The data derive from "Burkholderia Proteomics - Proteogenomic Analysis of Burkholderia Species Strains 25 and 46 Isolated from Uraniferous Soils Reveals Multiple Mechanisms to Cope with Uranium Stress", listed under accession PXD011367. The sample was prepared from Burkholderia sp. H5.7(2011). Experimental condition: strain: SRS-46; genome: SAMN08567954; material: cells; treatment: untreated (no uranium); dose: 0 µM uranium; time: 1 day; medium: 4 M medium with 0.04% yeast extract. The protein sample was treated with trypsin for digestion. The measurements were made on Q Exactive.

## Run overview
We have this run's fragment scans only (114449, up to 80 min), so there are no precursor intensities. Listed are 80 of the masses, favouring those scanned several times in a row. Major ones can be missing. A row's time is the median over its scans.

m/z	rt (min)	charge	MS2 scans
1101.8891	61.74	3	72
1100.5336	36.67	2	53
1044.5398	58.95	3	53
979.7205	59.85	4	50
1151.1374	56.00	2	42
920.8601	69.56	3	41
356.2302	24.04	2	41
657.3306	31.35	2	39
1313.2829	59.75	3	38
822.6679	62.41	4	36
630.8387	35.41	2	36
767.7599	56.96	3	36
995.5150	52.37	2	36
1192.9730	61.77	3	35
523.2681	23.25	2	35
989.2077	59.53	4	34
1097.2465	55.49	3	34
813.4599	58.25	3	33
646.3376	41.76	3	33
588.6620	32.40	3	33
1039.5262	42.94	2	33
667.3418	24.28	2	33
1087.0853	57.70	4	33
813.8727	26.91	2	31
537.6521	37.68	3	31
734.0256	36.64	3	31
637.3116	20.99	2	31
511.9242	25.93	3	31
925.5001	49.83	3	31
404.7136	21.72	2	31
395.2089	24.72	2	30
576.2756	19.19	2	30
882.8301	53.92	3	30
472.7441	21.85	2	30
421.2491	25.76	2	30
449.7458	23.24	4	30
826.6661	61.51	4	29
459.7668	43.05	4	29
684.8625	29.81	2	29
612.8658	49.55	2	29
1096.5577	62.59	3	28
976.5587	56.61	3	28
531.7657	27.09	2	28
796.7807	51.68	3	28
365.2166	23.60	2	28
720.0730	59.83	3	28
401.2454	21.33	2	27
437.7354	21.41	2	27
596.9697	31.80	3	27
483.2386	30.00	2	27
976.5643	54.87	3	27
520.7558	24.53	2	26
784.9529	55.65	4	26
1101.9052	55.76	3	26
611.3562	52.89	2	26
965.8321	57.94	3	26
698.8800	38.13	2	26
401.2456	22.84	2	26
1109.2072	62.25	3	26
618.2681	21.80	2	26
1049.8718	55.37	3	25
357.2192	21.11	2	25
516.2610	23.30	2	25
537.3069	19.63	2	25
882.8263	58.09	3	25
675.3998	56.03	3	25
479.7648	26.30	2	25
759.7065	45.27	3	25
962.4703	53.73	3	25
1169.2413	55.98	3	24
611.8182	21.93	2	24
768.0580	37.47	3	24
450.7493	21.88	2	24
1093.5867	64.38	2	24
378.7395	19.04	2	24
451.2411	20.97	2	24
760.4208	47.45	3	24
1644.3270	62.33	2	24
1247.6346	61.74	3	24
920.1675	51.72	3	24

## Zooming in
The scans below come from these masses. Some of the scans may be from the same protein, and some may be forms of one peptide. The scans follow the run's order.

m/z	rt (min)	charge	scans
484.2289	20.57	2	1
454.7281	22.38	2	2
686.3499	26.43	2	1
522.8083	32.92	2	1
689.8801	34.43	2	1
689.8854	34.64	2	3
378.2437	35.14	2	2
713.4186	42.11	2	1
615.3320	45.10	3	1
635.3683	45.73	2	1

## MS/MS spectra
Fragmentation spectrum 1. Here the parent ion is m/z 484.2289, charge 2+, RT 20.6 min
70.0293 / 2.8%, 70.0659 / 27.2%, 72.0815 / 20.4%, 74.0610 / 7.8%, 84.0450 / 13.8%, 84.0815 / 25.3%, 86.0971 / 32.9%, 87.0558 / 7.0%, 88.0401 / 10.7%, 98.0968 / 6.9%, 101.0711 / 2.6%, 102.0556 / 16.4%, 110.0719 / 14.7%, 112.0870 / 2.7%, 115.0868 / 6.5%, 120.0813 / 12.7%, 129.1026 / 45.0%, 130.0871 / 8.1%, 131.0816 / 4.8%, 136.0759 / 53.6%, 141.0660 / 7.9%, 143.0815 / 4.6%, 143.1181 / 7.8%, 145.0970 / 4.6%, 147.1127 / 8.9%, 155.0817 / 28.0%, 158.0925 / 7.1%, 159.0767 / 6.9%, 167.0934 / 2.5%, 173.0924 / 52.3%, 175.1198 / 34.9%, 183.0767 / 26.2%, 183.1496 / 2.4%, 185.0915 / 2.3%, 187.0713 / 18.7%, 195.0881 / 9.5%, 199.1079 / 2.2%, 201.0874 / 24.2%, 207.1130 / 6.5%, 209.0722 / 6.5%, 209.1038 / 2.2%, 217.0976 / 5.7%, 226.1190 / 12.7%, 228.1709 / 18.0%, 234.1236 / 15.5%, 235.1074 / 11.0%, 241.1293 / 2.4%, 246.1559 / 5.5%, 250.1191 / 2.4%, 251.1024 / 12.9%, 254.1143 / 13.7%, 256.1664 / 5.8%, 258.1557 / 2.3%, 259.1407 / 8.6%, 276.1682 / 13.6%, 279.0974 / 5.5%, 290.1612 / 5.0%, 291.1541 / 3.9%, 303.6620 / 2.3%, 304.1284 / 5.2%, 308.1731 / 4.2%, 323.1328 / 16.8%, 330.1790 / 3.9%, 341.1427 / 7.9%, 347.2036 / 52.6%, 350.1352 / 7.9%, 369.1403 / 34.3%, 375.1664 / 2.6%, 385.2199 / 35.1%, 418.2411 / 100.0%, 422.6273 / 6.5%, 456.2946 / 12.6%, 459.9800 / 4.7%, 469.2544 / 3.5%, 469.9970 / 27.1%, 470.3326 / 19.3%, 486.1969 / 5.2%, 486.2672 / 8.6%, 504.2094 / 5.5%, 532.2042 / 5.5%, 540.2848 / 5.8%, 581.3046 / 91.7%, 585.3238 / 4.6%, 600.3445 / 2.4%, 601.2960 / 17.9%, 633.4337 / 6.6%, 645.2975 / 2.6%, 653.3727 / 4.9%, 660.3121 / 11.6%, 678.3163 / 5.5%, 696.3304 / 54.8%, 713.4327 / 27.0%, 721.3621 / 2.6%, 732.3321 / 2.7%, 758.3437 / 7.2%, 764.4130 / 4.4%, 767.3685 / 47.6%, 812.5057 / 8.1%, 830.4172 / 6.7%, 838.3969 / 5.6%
Putative peptide: EAADYAATR (very strong)
Ion assignments: y1 +R 175.1198, y2 +T 276.1682, y3 +A 347.2036, y4 +A 418.2411, y5 +Y 581.3046, y5++ 291.1541, y6 +D 696.3304, y7 +A 767.3685, y8 +A 838.3969, b2 +EA 201.0874, y1-NH3 158.0925, y2-H2O 258.1557, y2-NH3 259.1407, y3-NH3 330.1790, y6-H2O 678.3163, b2-H2O 183.0767, b3-H2O 254.1143, b4-H2O 369.1403, b5-H2O 532.2042, a1 102.0556, a2 173.0924, AA-CO internal 115.0868, AA internal 143.0815, AD-CO internal 159.0767, AD internal 187.0713, YA-CO internal 207.1130, YA internal 235.1074, DY-CO internal 251.1024, DY internal 279.0974, ADY internal 350.1352, imm(T) 74.0610, imm(E-H2O) 84.0450, imm(D) 88.0401, imm(R-NH3) 112.0870, imm(Y) 136.0759

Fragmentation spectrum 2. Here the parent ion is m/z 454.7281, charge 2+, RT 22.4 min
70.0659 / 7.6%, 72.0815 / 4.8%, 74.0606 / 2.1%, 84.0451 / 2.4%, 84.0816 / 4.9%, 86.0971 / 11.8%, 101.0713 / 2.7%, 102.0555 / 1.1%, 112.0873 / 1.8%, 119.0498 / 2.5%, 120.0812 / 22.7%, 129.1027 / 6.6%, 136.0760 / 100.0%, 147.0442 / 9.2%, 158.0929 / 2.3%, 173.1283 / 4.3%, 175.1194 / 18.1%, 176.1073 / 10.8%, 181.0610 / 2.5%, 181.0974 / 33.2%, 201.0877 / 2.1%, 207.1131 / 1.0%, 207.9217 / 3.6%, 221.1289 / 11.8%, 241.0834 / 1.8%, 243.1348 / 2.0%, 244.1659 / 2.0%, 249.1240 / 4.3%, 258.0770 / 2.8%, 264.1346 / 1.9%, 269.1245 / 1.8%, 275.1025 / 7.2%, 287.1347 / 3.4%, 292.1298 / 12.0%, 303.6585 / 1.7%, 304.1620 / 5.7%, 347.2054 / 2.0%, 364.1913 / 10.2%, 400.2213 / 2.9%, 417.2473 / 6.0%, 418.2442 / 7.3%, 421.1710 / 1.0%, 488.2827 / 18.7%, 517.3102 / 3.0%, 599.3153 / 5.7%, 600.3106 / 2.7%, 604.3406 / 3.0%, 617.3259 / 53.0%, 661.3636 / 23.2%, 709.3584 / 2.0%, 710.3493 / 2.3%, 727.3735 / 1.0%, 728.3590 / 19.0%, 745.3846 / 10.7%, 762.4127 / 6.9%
Putative peptide: YQEALER (very strong)
Ion assignments: y1 +R 175.1194, y2 +E 304.1620, y3 +L 417.2473, y4 +A 488.2827, y5 +E 617.3259, y6 +Q 745.3846, b2 +YQ 292.1298, b3 +E 421.1710, y1-NH3 158.0929, y2-NH3 287.1347, y3-NH3 400.2213, y5-H2O 599.3153, y6-H2O 727.3735, y6-NH3 728.3590, y6-H2O++ 364.1913, b2-NH3 275.1025, a2 264.1346, EA internal 201.0877, LE internal 243.1348, imm(E-H2O) 84.0451, imm(L/I) 86.0971, imm(Q) 101.0713, imm(E) 102.0555, imm(R-NH3) 112.0873, imm(Y) 136.0760

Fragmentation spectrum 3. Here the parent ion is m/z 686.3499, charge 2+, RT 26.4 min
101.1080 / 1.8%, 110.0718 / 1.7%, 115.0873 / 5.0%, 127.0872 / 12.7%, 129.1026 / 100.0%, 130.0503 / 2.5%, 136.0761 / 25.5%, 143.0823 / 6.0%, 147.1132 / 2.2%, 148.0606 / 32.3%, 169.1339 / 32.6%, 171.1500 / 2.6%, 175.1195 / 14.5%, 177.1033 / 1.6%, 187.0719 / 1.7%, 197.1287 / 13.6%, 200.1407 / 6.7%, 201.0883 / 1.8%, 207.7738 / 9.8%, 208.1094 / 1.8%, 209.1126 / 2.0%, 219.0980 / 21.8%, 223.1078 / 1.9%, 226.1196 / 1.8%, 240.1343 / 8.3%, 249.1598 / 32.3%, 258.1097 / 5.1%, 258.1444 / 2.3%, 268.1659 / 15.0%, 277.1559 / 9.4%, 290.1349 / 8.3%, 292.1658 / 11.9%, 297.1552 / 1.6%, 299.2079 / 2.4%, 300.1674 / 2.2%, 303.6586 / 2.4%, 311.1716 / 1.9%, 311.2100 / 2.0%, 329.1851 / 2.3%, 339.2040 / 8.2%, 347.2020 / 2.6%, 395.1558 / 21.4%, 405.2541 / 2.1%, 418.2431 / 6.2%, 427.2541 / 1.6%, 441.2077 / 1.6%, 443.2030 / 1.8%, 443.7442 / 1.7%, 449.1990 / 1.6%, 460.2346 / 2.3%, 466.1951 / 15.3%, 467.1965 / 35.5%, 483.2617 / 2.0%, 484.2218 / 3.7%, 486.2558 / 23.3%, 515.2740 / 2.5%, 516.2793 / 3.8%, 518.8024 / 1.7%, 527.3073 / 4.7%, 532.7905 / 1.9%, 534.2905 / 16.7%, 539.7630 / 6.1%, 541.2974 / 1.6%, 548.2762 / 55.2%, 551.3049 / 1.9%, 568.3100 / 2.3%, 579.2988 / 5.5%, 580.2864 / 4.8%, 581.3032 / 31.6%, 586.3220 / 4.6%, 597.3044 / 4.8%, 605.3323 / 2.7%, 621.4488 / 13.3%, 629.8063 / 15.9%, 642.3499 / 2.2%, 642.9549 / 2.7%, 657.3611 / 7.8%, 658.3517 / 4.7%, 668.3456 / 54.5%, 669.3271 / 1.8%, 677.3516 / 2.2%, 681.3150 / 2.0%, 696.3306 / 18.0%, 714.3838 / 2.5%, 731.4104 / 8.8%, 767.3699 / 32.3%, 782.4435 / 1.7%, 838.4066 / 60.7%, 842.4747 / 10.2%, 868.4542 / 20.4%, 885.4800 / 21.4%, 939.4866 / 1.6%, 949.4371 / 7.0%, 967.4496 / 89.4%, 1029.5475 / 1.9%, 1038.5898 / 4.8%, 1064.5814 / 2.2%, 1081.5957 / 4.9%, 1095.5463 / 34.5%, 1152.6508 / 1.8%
Against scan 1, this peptide measures about 404.24 Da heavier. Shared peaks include scan 1's y1, y3, y4, y5, y6, y7 and y8. Shifted by that mass: scan 1's b2 to 605.3323 (b5 here).
Putative peptide: LYKEAADYAATR (very strong)
Ion assignments: y1 +R 175.1195, y3 +AT 347.2020, y4 +A 418.2431, y5 +Y 581.3032, y6 +D 696.3306, y7 +A 767.3699, y8 +A 838.4066, y9 +E 967.4496, y9++ 484.2218, y10 +K 1095.5463, y10++ 548.2762, y11++ +Y 629.8063, b2 +LY 277.1559, b3 +K 405.2541, b4 +E 534.2905, b5 +A 605.3323, y9-H2O 949.4371, b4-H2O 516.2793, b6-H2O 658.3517, b10-H2O++ 539.7630, a2 249.1598, precursor-H2O++ 677.3516, AA-CO internal 115.0873, AA internal 143.0823, AD internal 187.0719, EA internal 201.0883, KE-H2O internal 240.1343, AAD internal 258.1097, KE internal 258.1444, YK internal 292.1658, KEA-H2O internal 311.1716, KEA internal 329.1851, imm(K) 101.1080, imm(Y) 136.0761

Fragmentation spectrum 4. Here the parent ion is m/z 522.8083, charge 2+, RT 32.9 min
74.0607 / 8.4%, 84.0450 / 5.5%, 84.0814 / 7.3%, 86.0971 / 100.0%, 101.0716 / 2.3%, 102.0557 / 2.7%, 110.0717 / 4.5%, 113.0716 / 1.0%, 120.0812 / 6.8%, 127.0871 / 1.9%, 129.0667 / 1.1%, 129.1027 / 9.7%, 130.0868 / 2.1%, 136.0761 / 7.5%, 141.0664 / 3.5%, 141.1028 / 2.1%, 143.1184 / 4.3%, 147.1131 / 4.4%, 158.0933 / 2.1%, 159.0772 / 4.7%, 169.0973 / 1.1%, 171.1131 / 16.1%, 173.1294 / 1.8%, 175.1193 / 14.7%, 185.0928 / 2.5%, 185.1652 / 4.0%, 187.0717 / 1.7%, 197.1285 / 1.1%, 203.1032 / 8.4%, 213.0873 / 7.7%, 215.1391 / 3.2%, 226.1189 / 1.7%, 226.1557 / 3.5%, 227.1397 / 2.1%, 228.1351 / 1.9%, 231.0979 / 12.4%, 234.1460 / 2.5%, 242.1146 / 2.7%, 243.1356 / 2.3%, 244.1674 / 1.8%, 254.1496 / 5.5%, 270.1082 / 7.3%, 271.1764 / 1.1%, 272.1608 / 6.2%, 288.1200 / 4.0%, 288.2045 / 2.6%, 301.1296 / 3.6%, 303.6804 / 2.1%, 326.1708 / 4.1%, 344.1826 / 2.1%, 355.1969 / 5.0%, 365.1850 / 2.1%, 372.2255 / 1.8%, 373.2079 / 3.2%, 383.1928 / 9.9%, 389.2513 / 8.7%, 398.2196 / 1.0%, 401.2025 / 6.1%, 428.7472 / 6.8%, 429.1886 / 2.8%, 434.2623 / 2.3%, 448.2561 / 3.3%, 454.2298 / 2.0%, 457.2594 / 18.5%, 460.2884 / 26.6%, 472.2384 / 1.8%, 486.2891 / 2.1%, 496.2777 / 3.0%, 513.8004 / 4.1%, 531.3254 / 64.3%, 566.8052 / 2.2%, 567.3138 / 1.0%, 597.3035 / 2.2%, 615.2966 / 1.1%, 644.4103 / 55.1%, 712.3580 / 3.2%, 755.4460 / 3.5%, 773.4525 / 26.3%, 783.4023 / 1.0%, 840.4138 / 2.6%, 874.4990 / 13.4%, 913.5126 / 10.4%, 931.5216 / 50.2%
Putative peptide: IGTELAATIR (very strong)
Ion assignments: y1 +R 175.1193, y2 +I 288.2045, y3 +T 389.2513, y4 +A 460.2884, y5 +A 531.3254, y6 +L 644.4103, y7 +E 773.4525, y8 +T 874.4990, y9 +G 931.5216, b2 +IG 171.1131, b3 +T 272.1608, b4 +E 401.2025, y1-NH3 158.0933, y2-NH3 271.1764, y3-NH3 372.2255, y7-H2O 755.4460, y8-H2O++ 428.7472, y9-H2O 913.5126, y9-H2O++ 457.2594, b3-H2O 254.1496, b4-H2O 383.1928, b5-H2O 496.2777, b6-H2O 567.3138, a2 143.1184, a3 244.1674, a4 373.2079, precursor-H2O++ 513.8004, GT-H2O internal 141.0664, GT internal 159.0772, TI-H2O internal 197.1285, TE-CO internal 203.1032, TE-H2O internal 213.0873, TI internal 215.1391, TE internal 231.0979, EL internal 243.1356, GTE-H2O internal 270.1082, GTE internal 288.1200, TEL-H2O internal 326.1708, TEL internal 344.1826, imm(T) 74.0607, imm(E-H2O) 84.0450, imm(L/I) 86.0971, imm(E) 102.0557

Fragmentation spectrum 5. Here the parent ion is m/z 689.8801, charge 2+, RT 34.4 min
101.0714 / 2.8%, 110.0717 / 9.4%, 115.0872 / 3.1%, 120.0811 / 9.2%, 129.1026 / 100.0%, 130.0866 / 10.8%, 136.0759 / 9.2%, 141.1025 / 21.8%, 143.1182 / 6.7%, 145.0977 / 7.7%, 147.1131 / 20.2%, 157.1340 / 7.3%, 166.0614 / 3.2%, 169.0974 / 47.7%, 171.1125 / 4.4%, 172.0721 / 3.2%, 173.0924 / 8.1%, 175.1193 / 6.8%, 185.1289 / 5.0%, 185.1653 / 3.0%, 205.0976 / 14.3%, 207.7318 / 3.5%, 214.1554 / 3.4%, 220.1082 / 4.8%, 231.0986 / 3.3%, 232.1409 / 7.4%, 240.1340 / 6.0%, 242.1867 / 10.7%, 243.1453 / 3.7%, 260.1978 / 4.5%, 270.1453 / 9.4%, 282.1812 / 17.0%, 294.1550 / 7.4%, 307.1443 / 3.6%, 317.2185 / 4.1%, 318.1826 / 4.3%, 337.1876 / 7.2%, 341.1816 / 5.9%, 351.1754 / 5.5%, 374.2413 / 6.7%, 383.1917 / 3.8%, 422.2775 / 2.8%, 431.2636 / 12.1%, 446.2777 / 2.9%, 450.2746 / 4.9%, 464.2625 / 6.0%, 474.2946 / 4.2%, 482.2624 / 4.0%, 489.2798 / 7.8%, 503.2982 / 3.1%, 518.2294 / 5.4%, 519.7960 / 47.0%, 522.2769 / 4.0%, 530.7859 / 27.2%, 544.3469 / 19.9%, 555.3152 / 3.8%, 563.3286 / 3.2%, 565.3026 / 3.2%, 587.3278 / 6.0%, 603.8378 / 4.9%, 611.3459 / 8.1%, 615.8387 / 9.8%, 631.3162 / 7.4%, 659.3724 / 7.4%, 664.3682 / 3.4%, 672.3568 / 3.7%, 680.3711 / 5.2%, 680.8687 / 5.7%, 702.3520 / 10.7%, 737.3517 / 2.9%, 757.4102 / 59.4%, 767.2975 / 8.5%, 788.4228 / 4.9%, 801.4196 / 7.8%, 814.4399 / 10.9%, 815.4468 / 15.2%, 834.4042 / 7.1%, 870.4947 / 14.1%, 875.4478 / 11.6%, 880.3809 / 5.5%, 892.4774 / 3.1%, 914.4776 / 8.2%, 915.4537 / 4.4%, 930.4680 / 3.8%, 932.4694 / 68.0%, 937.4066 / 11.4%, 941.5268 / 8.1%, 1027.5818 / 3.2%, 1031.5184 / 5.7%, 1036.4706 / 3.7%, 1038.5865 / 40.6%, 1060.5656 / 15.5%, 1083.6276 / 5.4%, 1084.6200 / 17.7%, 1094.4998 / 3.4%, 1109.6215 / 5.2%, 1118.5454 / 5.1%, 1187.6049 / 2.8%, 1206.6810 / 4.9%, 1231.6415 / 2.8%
Putative peptide: TAPAPALPADVVEK (very strong)
Ion assignments: y1 +K 147.1131, y4 +VVE 474.2946, y7 +PAD 757.4102, y8 +L 870.4947, y9 +A 941.5268, y10 +P 1038.5865, y10++ 519.7960, y11 +A 1109.6215, y11++ 555.3152, y12 +P 1206.6810, y12++ 603.8378, b2 +TA 173.0924, b3 +P 270.1453, b4 +A 341.1816, y1-H2O 129.1026, y1-NH3 130.0866, a2 145.0977, APA internal 240.1340, PAL internal 282.1812, APAP internal 337.1876, PADV internal 383.1917, PAPAL internal 450.2746, PADVV internal 482.2624, PALPAD internal 565.3026

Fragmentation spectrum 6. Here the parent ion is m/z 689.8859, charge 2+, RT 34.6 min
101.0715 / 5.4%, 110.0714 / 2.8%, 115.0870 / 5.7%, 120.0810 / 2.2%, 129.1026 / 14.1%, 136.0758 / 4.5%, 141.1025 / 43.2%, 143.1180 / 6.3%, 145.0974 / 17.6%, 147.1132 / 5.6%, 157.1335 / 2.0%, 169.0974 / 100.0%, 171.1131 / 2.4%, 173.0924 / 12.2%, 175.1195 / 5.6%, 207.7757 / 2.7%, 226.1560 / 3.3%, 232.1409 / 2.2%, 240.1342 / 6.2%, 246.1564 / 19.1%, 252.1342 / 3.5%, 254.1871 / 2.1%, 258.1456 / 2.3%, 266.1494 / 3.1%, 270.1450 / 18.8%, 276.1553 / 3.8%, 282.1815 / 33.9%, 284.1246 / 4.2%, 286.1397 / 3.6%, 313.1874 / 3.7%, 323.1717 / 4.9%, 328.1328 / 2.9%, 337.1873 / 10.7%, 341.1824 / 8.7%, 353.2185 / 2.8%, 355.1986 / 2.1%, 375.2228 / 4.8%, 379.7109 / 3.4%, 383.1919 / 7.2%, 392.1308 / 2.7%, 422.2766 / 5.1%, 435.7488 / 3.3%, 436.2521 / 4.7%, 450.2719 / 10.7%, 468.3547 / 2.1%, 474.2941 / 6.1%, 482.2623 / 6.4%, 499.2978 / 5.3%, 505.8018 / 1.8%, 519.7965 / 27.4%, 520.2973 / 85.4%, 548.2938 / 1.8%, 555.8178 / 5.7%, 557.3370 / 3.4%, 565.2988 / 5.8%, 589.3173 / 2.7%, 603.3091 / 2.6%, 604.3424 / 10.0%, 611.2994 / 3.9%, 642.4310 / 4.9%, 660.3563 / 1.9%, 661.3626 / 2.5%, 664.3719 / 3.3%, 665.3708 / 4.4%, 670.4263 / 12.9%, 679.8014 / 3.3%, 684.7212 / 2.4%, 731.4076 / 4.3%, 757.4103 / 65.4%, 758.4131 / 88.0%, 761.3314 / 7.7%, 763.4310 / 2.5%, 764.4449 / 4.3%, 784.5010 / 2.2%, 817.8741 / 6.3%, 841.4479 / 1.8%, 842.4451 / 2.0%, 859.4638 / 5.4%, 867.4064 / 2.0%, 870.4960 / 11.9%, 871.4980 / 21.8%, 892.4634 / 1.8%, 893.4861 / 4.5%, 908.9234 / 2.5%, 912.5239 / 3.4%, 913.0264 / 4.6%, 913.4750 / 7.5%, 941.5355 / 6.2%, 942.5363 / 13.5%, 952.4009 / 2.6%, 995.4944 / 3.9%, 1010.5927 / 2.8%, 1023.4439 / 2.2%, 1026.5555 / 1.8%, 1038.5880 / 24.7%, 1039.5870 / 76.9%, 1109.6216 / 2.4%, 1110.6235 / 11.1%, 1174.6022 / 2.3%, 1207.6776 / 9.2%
Same precursor as scan 5 and at about the same time. The peaks in common include scan 5's y1, y4, y7, y8, y9, y10, y10++ and y11.
Putative peptide: TAPAPALPADVVEK (very strong)
Ion assignments: y1 +K 147.1132, y2 +E 276.1553, y3 +V 375.2228, y4 +V 474.2941, y5 +D 589.3173, y6 +A 660.3563, y7 +P 757.4103, y8 +L 870.4960, y8++ 435.7488, y9 +A 941.5355, y10 +P 1038.5880, y10++ 519.7965, y11 +A 1109.6216, b2 +TA 173.0924, b3 +P 270.1450, b4 +A 341.1824, y1-H2O 129.1026, y2-H2O 258.1456, b3-H2O 252.1342, b4-H2O 323.1717, b7-H2O 604.3424, a2 145.0974, a4 313.1874, APA internal 240.1342, PAP internal 266.1494, PAL internal 282.1815, PAD internal 284.1246, ADV internal 286.1397, APAP internal 337.1873, APAL internal 353.2185, PADV internal 383.1919, PAPAL internal 450.2719, PADVV internal 482.2623, PALPAD internal 565.2988

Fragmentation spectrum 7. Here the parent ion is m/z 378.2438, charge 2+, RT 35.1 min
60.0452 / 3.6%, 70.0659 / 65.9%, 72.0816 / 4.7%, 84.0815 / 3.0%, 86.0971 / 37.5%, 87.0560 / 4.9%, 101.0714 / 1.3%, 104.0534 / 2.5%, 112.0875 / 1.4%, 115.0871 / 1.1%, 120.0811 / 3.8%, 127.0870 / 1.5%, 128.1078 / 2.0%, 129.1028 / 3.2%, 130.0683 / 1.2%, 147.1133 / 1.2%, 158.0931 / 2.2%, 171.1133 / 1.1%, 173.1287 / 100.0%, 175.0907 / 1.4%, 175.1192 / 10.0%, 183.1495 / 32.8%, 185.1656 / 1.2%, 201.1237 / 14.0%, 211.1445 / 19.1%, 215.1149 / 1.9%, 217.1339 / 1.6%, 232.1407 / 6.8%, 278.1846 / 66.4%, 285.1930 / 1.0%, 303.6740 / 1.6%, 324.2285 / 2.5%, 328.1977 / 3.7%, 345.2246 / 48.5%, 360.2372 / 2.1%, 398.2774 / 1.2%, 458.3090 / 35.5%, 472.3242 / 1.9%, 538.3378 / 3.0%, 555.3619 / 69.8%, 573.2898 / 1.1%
Putative peptide: SLPLLGR (very strong)
Ion assignments: y1 +R 175.1192, y2 +G 232.1407, y3 +L 345.2246, y4 +L 458.3090, y5 +P 555.3619, y5++ 278.1846, b2 +SL 201.1237, y1-NH3 158.0931, y2-NH3 215.1149, y3-NH3 328.1977, y5-NH3 538.3378, a1 60.0452, a2 173.1287, LG internal 171.1133, LP-CO internal 183.1495, LP internal 211.1445, LPL internal 324.2285, imm(P) 70.0659, imm(L/I) 86.0971, imm(R-NH3) 112.0875

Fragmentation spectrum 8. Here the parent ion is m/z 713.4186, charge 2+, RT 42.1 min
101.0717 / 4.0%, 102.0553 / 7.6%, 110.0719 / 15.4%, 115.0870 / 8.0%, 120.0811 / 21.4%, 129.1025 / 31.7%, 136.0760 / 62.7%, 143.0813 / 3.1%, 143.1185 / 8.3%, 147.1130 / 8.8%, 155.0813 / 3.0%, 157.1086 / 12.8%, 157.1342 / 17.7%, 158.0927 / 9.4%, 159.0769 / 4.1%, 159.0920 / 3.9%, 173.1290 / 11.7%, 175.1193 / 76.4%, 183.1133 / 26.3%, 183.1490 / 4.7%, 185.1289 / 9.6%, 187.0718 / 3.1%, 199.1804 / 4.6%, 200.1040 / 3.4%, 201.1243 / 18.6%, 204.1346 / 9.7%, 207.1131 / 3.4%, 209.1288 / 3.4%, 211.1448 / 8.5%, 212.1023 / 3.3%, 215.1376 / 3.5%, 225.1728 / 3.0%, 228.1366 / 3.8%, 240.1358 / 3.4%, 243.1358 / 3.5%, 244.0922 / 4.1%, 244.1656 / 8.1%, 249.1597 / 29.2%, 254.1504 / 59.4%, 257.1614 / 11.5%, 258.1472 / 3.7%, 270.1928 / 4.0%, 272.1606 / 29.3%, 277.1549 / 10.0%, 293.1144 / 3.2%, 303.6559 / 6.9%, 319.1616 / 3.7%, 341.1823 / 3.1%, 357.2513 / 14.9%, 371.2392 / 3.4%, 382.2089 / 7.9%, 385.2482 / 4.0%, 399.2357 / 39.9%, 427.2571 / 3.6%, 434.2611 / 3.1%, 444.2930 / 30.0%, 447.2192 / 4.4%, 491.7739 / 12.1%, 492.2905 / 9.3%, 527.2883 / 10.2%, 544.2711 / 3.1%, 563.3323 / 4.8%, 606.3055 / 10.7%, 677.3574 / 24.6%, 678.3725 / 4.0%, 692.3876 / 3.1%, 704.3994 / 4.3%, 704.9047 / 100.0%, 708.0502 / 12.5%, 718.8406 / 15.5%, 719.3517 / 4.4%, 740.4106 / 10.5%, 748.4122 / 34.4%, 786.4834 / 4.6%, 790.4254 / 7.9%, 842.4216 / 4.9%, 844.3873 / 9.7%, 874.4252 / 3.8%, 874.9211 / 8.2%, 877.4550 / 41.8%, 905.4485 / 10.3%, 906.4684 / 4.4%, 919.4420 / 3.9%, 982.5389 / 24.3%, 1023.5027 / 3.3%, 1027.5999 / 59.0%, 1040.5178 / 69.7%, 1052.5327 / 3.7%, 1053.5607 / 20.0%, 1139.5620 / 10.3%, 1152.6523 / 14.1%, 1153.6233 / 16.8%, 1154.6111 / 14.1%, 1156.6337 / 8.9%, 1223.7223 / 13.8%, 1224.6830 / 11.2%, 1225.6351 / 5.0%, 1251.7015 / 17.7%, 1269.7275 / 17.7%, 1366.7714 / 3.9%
Putative peptide: RLEPIMIEAVVR (very strong)
Ion assignments: y1 +R 175.1193, y4 +AVV 444.2930, y9 1027.5999, y10 +E 1156.6337, y11 +L 1269.7275, b2 +RL 270.1928, b3 +E 399.2357, b6 +PIM 740.4106, b7++ +I 427.2571, b8 +E 982.5389, b8++ 491.7739, b9++ +A 527.2883, b10 +V 1152.6523, b11 +V 1251.7015, y1-H2O 157.1086, y1-NH3 158.0927, y2-NH3 257.1614, b3-NH3 382.2089, a3 371.2392, a11 1223.7223, precursor-NH3++ 704.9047, imm(E) 102.0553

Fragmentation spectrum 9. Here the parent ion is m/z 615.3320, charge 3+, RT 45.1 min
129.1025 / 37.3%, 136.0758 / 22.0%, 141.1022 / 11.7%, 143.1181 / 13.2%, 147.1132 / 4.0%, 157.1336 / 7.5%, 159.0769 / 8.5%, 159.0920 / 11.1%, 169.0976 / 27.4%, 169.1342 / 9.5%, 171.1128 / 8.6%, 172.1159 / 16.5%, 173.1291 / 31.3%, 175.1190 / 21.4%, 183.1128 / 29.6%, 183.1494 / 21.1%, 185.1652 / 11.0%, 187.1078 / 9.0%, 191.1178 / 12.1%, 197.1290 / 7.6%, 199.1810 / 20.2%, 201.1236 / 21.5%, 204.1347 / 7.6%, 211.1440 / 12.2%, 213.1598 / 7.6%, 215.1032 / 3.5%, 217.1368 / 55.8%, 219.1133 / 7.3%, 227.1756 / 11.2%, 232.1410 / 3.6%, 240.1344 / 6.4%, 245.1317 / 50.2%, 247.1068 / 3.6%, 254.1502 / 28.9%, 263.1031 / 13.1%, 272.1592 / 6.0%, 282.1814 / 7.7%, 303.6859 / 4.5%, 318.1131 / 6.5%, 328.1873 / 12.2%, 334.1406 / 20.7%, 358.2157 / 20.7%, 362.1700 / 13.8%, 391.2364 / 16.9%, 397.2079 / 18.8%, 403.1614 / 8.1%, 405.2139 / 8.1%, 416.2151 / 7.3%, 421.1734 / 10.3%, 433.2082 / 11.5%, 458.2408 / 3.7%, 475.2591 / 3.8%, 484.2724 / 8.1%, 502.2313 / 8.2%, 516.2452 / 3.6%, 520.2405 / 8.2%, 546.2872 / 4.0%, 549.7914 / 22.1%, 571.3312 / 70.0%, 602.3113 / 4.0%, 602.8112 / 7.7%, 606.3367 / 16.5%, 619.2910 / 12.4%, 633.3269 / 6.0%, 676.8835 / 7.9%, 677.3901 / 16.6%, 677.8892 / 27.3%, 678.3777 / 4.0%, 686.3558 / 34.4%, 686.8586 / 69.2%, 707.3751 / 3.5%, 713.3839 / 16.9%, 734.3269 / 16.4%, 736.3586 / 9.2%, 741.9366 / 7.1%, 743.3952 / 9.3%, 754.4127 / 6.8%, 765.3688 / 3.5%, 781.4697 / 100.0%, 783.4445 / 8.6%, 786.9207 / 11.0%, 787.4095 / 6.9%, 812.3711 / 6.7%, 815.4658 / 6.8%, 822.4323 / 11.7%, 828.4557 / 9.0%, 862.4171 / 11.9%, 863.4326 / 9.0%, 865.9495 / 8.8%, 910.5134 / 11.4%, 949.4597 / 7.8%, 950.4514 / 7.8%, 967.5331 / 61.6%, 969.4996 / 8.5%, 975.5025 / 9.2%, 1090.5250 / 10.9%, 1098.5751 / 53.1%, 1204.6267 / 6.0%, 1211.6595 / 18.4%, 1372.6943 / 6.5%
Putative peptide: LSAFDVIMGEPIPNKGR (very strong)
Ion assignments: y1 +R 175.1190, y2 +G 232.1410, y5 +PNK 571.3312, y7 +PI 781.4697, y7++ 391.2364, y8 +E 910.5134, y9 +G 967.5331, y9++ 484.2724, y10 +M 1098.5751, y10++ 549.7914, y11 +I 1211.6595, y11++ 606.3367, y13++ +DV 713.3839, y14++ +F 786.9207, y15++ +A 822.4323, y16++ +S 865.9495, b2 +LS 201.1236, b3 +A 272.1592, b6 +FDV 633.3269, y9-H2O++ 475.2591, b2-H2O 183.1128, b3-H2O 254.1502, b5-H2O 516.2452, a2 173.1291, MGE internal 318.1131, DVI internal 328.1873, AFD internal 334.1406, FDV internal 362.1700, GEPI internal 397.2079, SAFD internal 421.1734, AFDV internal 433.2082

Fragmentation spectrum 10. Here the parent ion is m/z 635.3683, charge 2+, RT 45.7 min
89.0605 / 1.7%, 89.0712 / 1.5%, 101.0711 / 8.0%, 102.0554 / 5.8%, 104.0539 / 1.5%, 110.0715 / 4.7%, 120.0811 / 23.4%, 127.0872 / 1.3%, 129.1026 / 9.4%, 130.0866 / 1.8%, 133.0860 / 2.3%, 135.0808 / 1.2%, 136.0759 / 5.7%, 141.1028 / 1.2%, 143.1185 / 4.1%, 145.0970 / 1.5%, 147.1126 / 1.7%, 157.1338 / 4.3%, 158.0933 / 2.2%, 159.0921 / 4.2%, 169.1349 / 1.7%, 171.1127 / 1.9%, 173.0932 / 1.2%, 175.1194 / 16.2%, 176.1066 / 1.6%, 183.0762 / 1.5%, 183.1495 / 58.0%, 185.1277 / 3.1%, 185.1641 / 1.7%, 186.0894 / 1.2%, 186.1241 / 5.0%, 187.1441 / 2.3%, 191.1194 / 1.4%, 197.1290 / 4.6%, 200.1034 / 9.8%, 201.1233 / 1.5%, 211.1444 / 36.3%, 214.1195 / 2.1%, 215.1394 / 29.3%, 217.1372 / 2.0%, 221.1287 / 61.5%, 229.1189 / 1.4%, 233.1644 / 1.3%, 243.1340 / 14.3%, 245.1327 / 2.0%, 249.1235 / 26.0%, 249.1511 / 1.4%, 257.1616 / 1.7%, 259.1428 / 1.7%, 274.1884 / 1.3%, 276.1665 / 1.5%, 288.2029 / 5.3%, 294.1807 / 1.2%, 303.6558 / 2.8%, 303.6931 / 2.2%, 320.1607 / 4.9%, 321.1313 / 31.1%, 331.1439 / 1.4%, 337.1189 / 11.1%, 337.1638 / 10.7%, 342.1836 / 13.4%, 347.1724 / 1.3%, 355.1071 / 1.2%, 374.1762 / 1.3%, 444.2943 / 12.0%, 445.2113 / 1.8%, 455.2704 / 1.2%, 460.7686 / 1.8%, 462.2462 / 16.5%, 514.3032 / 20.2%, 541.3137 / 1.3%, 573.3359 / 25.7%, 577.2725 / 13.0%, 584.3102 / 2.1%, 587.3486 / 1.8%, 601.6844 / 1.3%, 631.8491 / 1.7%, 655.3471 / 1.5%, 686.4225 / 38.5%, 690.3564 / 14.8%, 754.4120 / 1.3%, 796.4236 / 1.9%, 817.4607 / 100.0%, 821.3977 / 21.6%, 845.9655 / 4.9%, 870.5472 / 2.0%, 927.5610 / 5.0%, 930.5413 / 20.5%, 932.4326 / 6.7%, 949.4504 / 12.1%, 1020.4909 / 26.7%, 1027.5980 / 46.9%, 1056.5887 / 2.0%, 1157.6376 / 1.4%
Compared with scan 8, this peptide measures about 156.10 Da lighter. The peaks in common include that scan's y1, y4 and y9. Moved by the same mass: scan 8's b3 to 243.1340 (b2 here), b6 to 584.3102 (b5 here).
Putative peptide: LEPIMIEAVVR (very strong)
Ion assignments: y1 +R 175.1194, y2 +V 274.1884, y4 +AV 444.2943, y5 +E 573.3359, y6 +I 686.4225, y7 +M 817.4607, y8 +I 930.5413, y9 +P 1027.5980, y9++ 514.3032, b2 +LE 243.1340, b5 +PIM 584.3102, y1-NH3 158.0933, y2-NH3 257.1616, a2 215.1394, PIM internal 342.1836, MIE internal 374.1762, MIEA internal 445.2113, PIMI internal 455.2704, PIMIEA internal 655.3471, imm(E) 102.0554, imm(M) 104.0539

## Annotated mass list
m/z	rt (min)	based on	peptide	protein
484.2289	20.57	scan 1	EAADYAATR	purC
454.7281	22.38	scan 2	YQEALER	purC
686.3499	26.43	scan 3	LYKEAADYAATR	purC
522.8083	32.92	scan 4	IGTELAATIR	purC
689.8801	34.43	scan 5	TAPAPALPADVVEK	purC
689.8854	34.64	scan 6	TAPAPALPADVVEK	purC
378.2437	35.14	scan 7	SLPLLGR	purC
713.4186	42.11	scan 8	RLEPIMIEAVVR	purC
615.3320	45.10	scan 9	LSAFDVIMGEPIPNKGR	a variant or close relative of purC
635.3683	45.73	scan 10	LEPIMIEAVVR	purC

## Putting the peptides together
- Scans 1, 2, 3, 4, 5, 6, 7, 8, 9 and 10: 9 peptides of Phosphoribosylaminoimidazole-succinocarboxamide synthase (purC, A0AA88Z7R6, Burkholderia cepacia) or of its close relatives.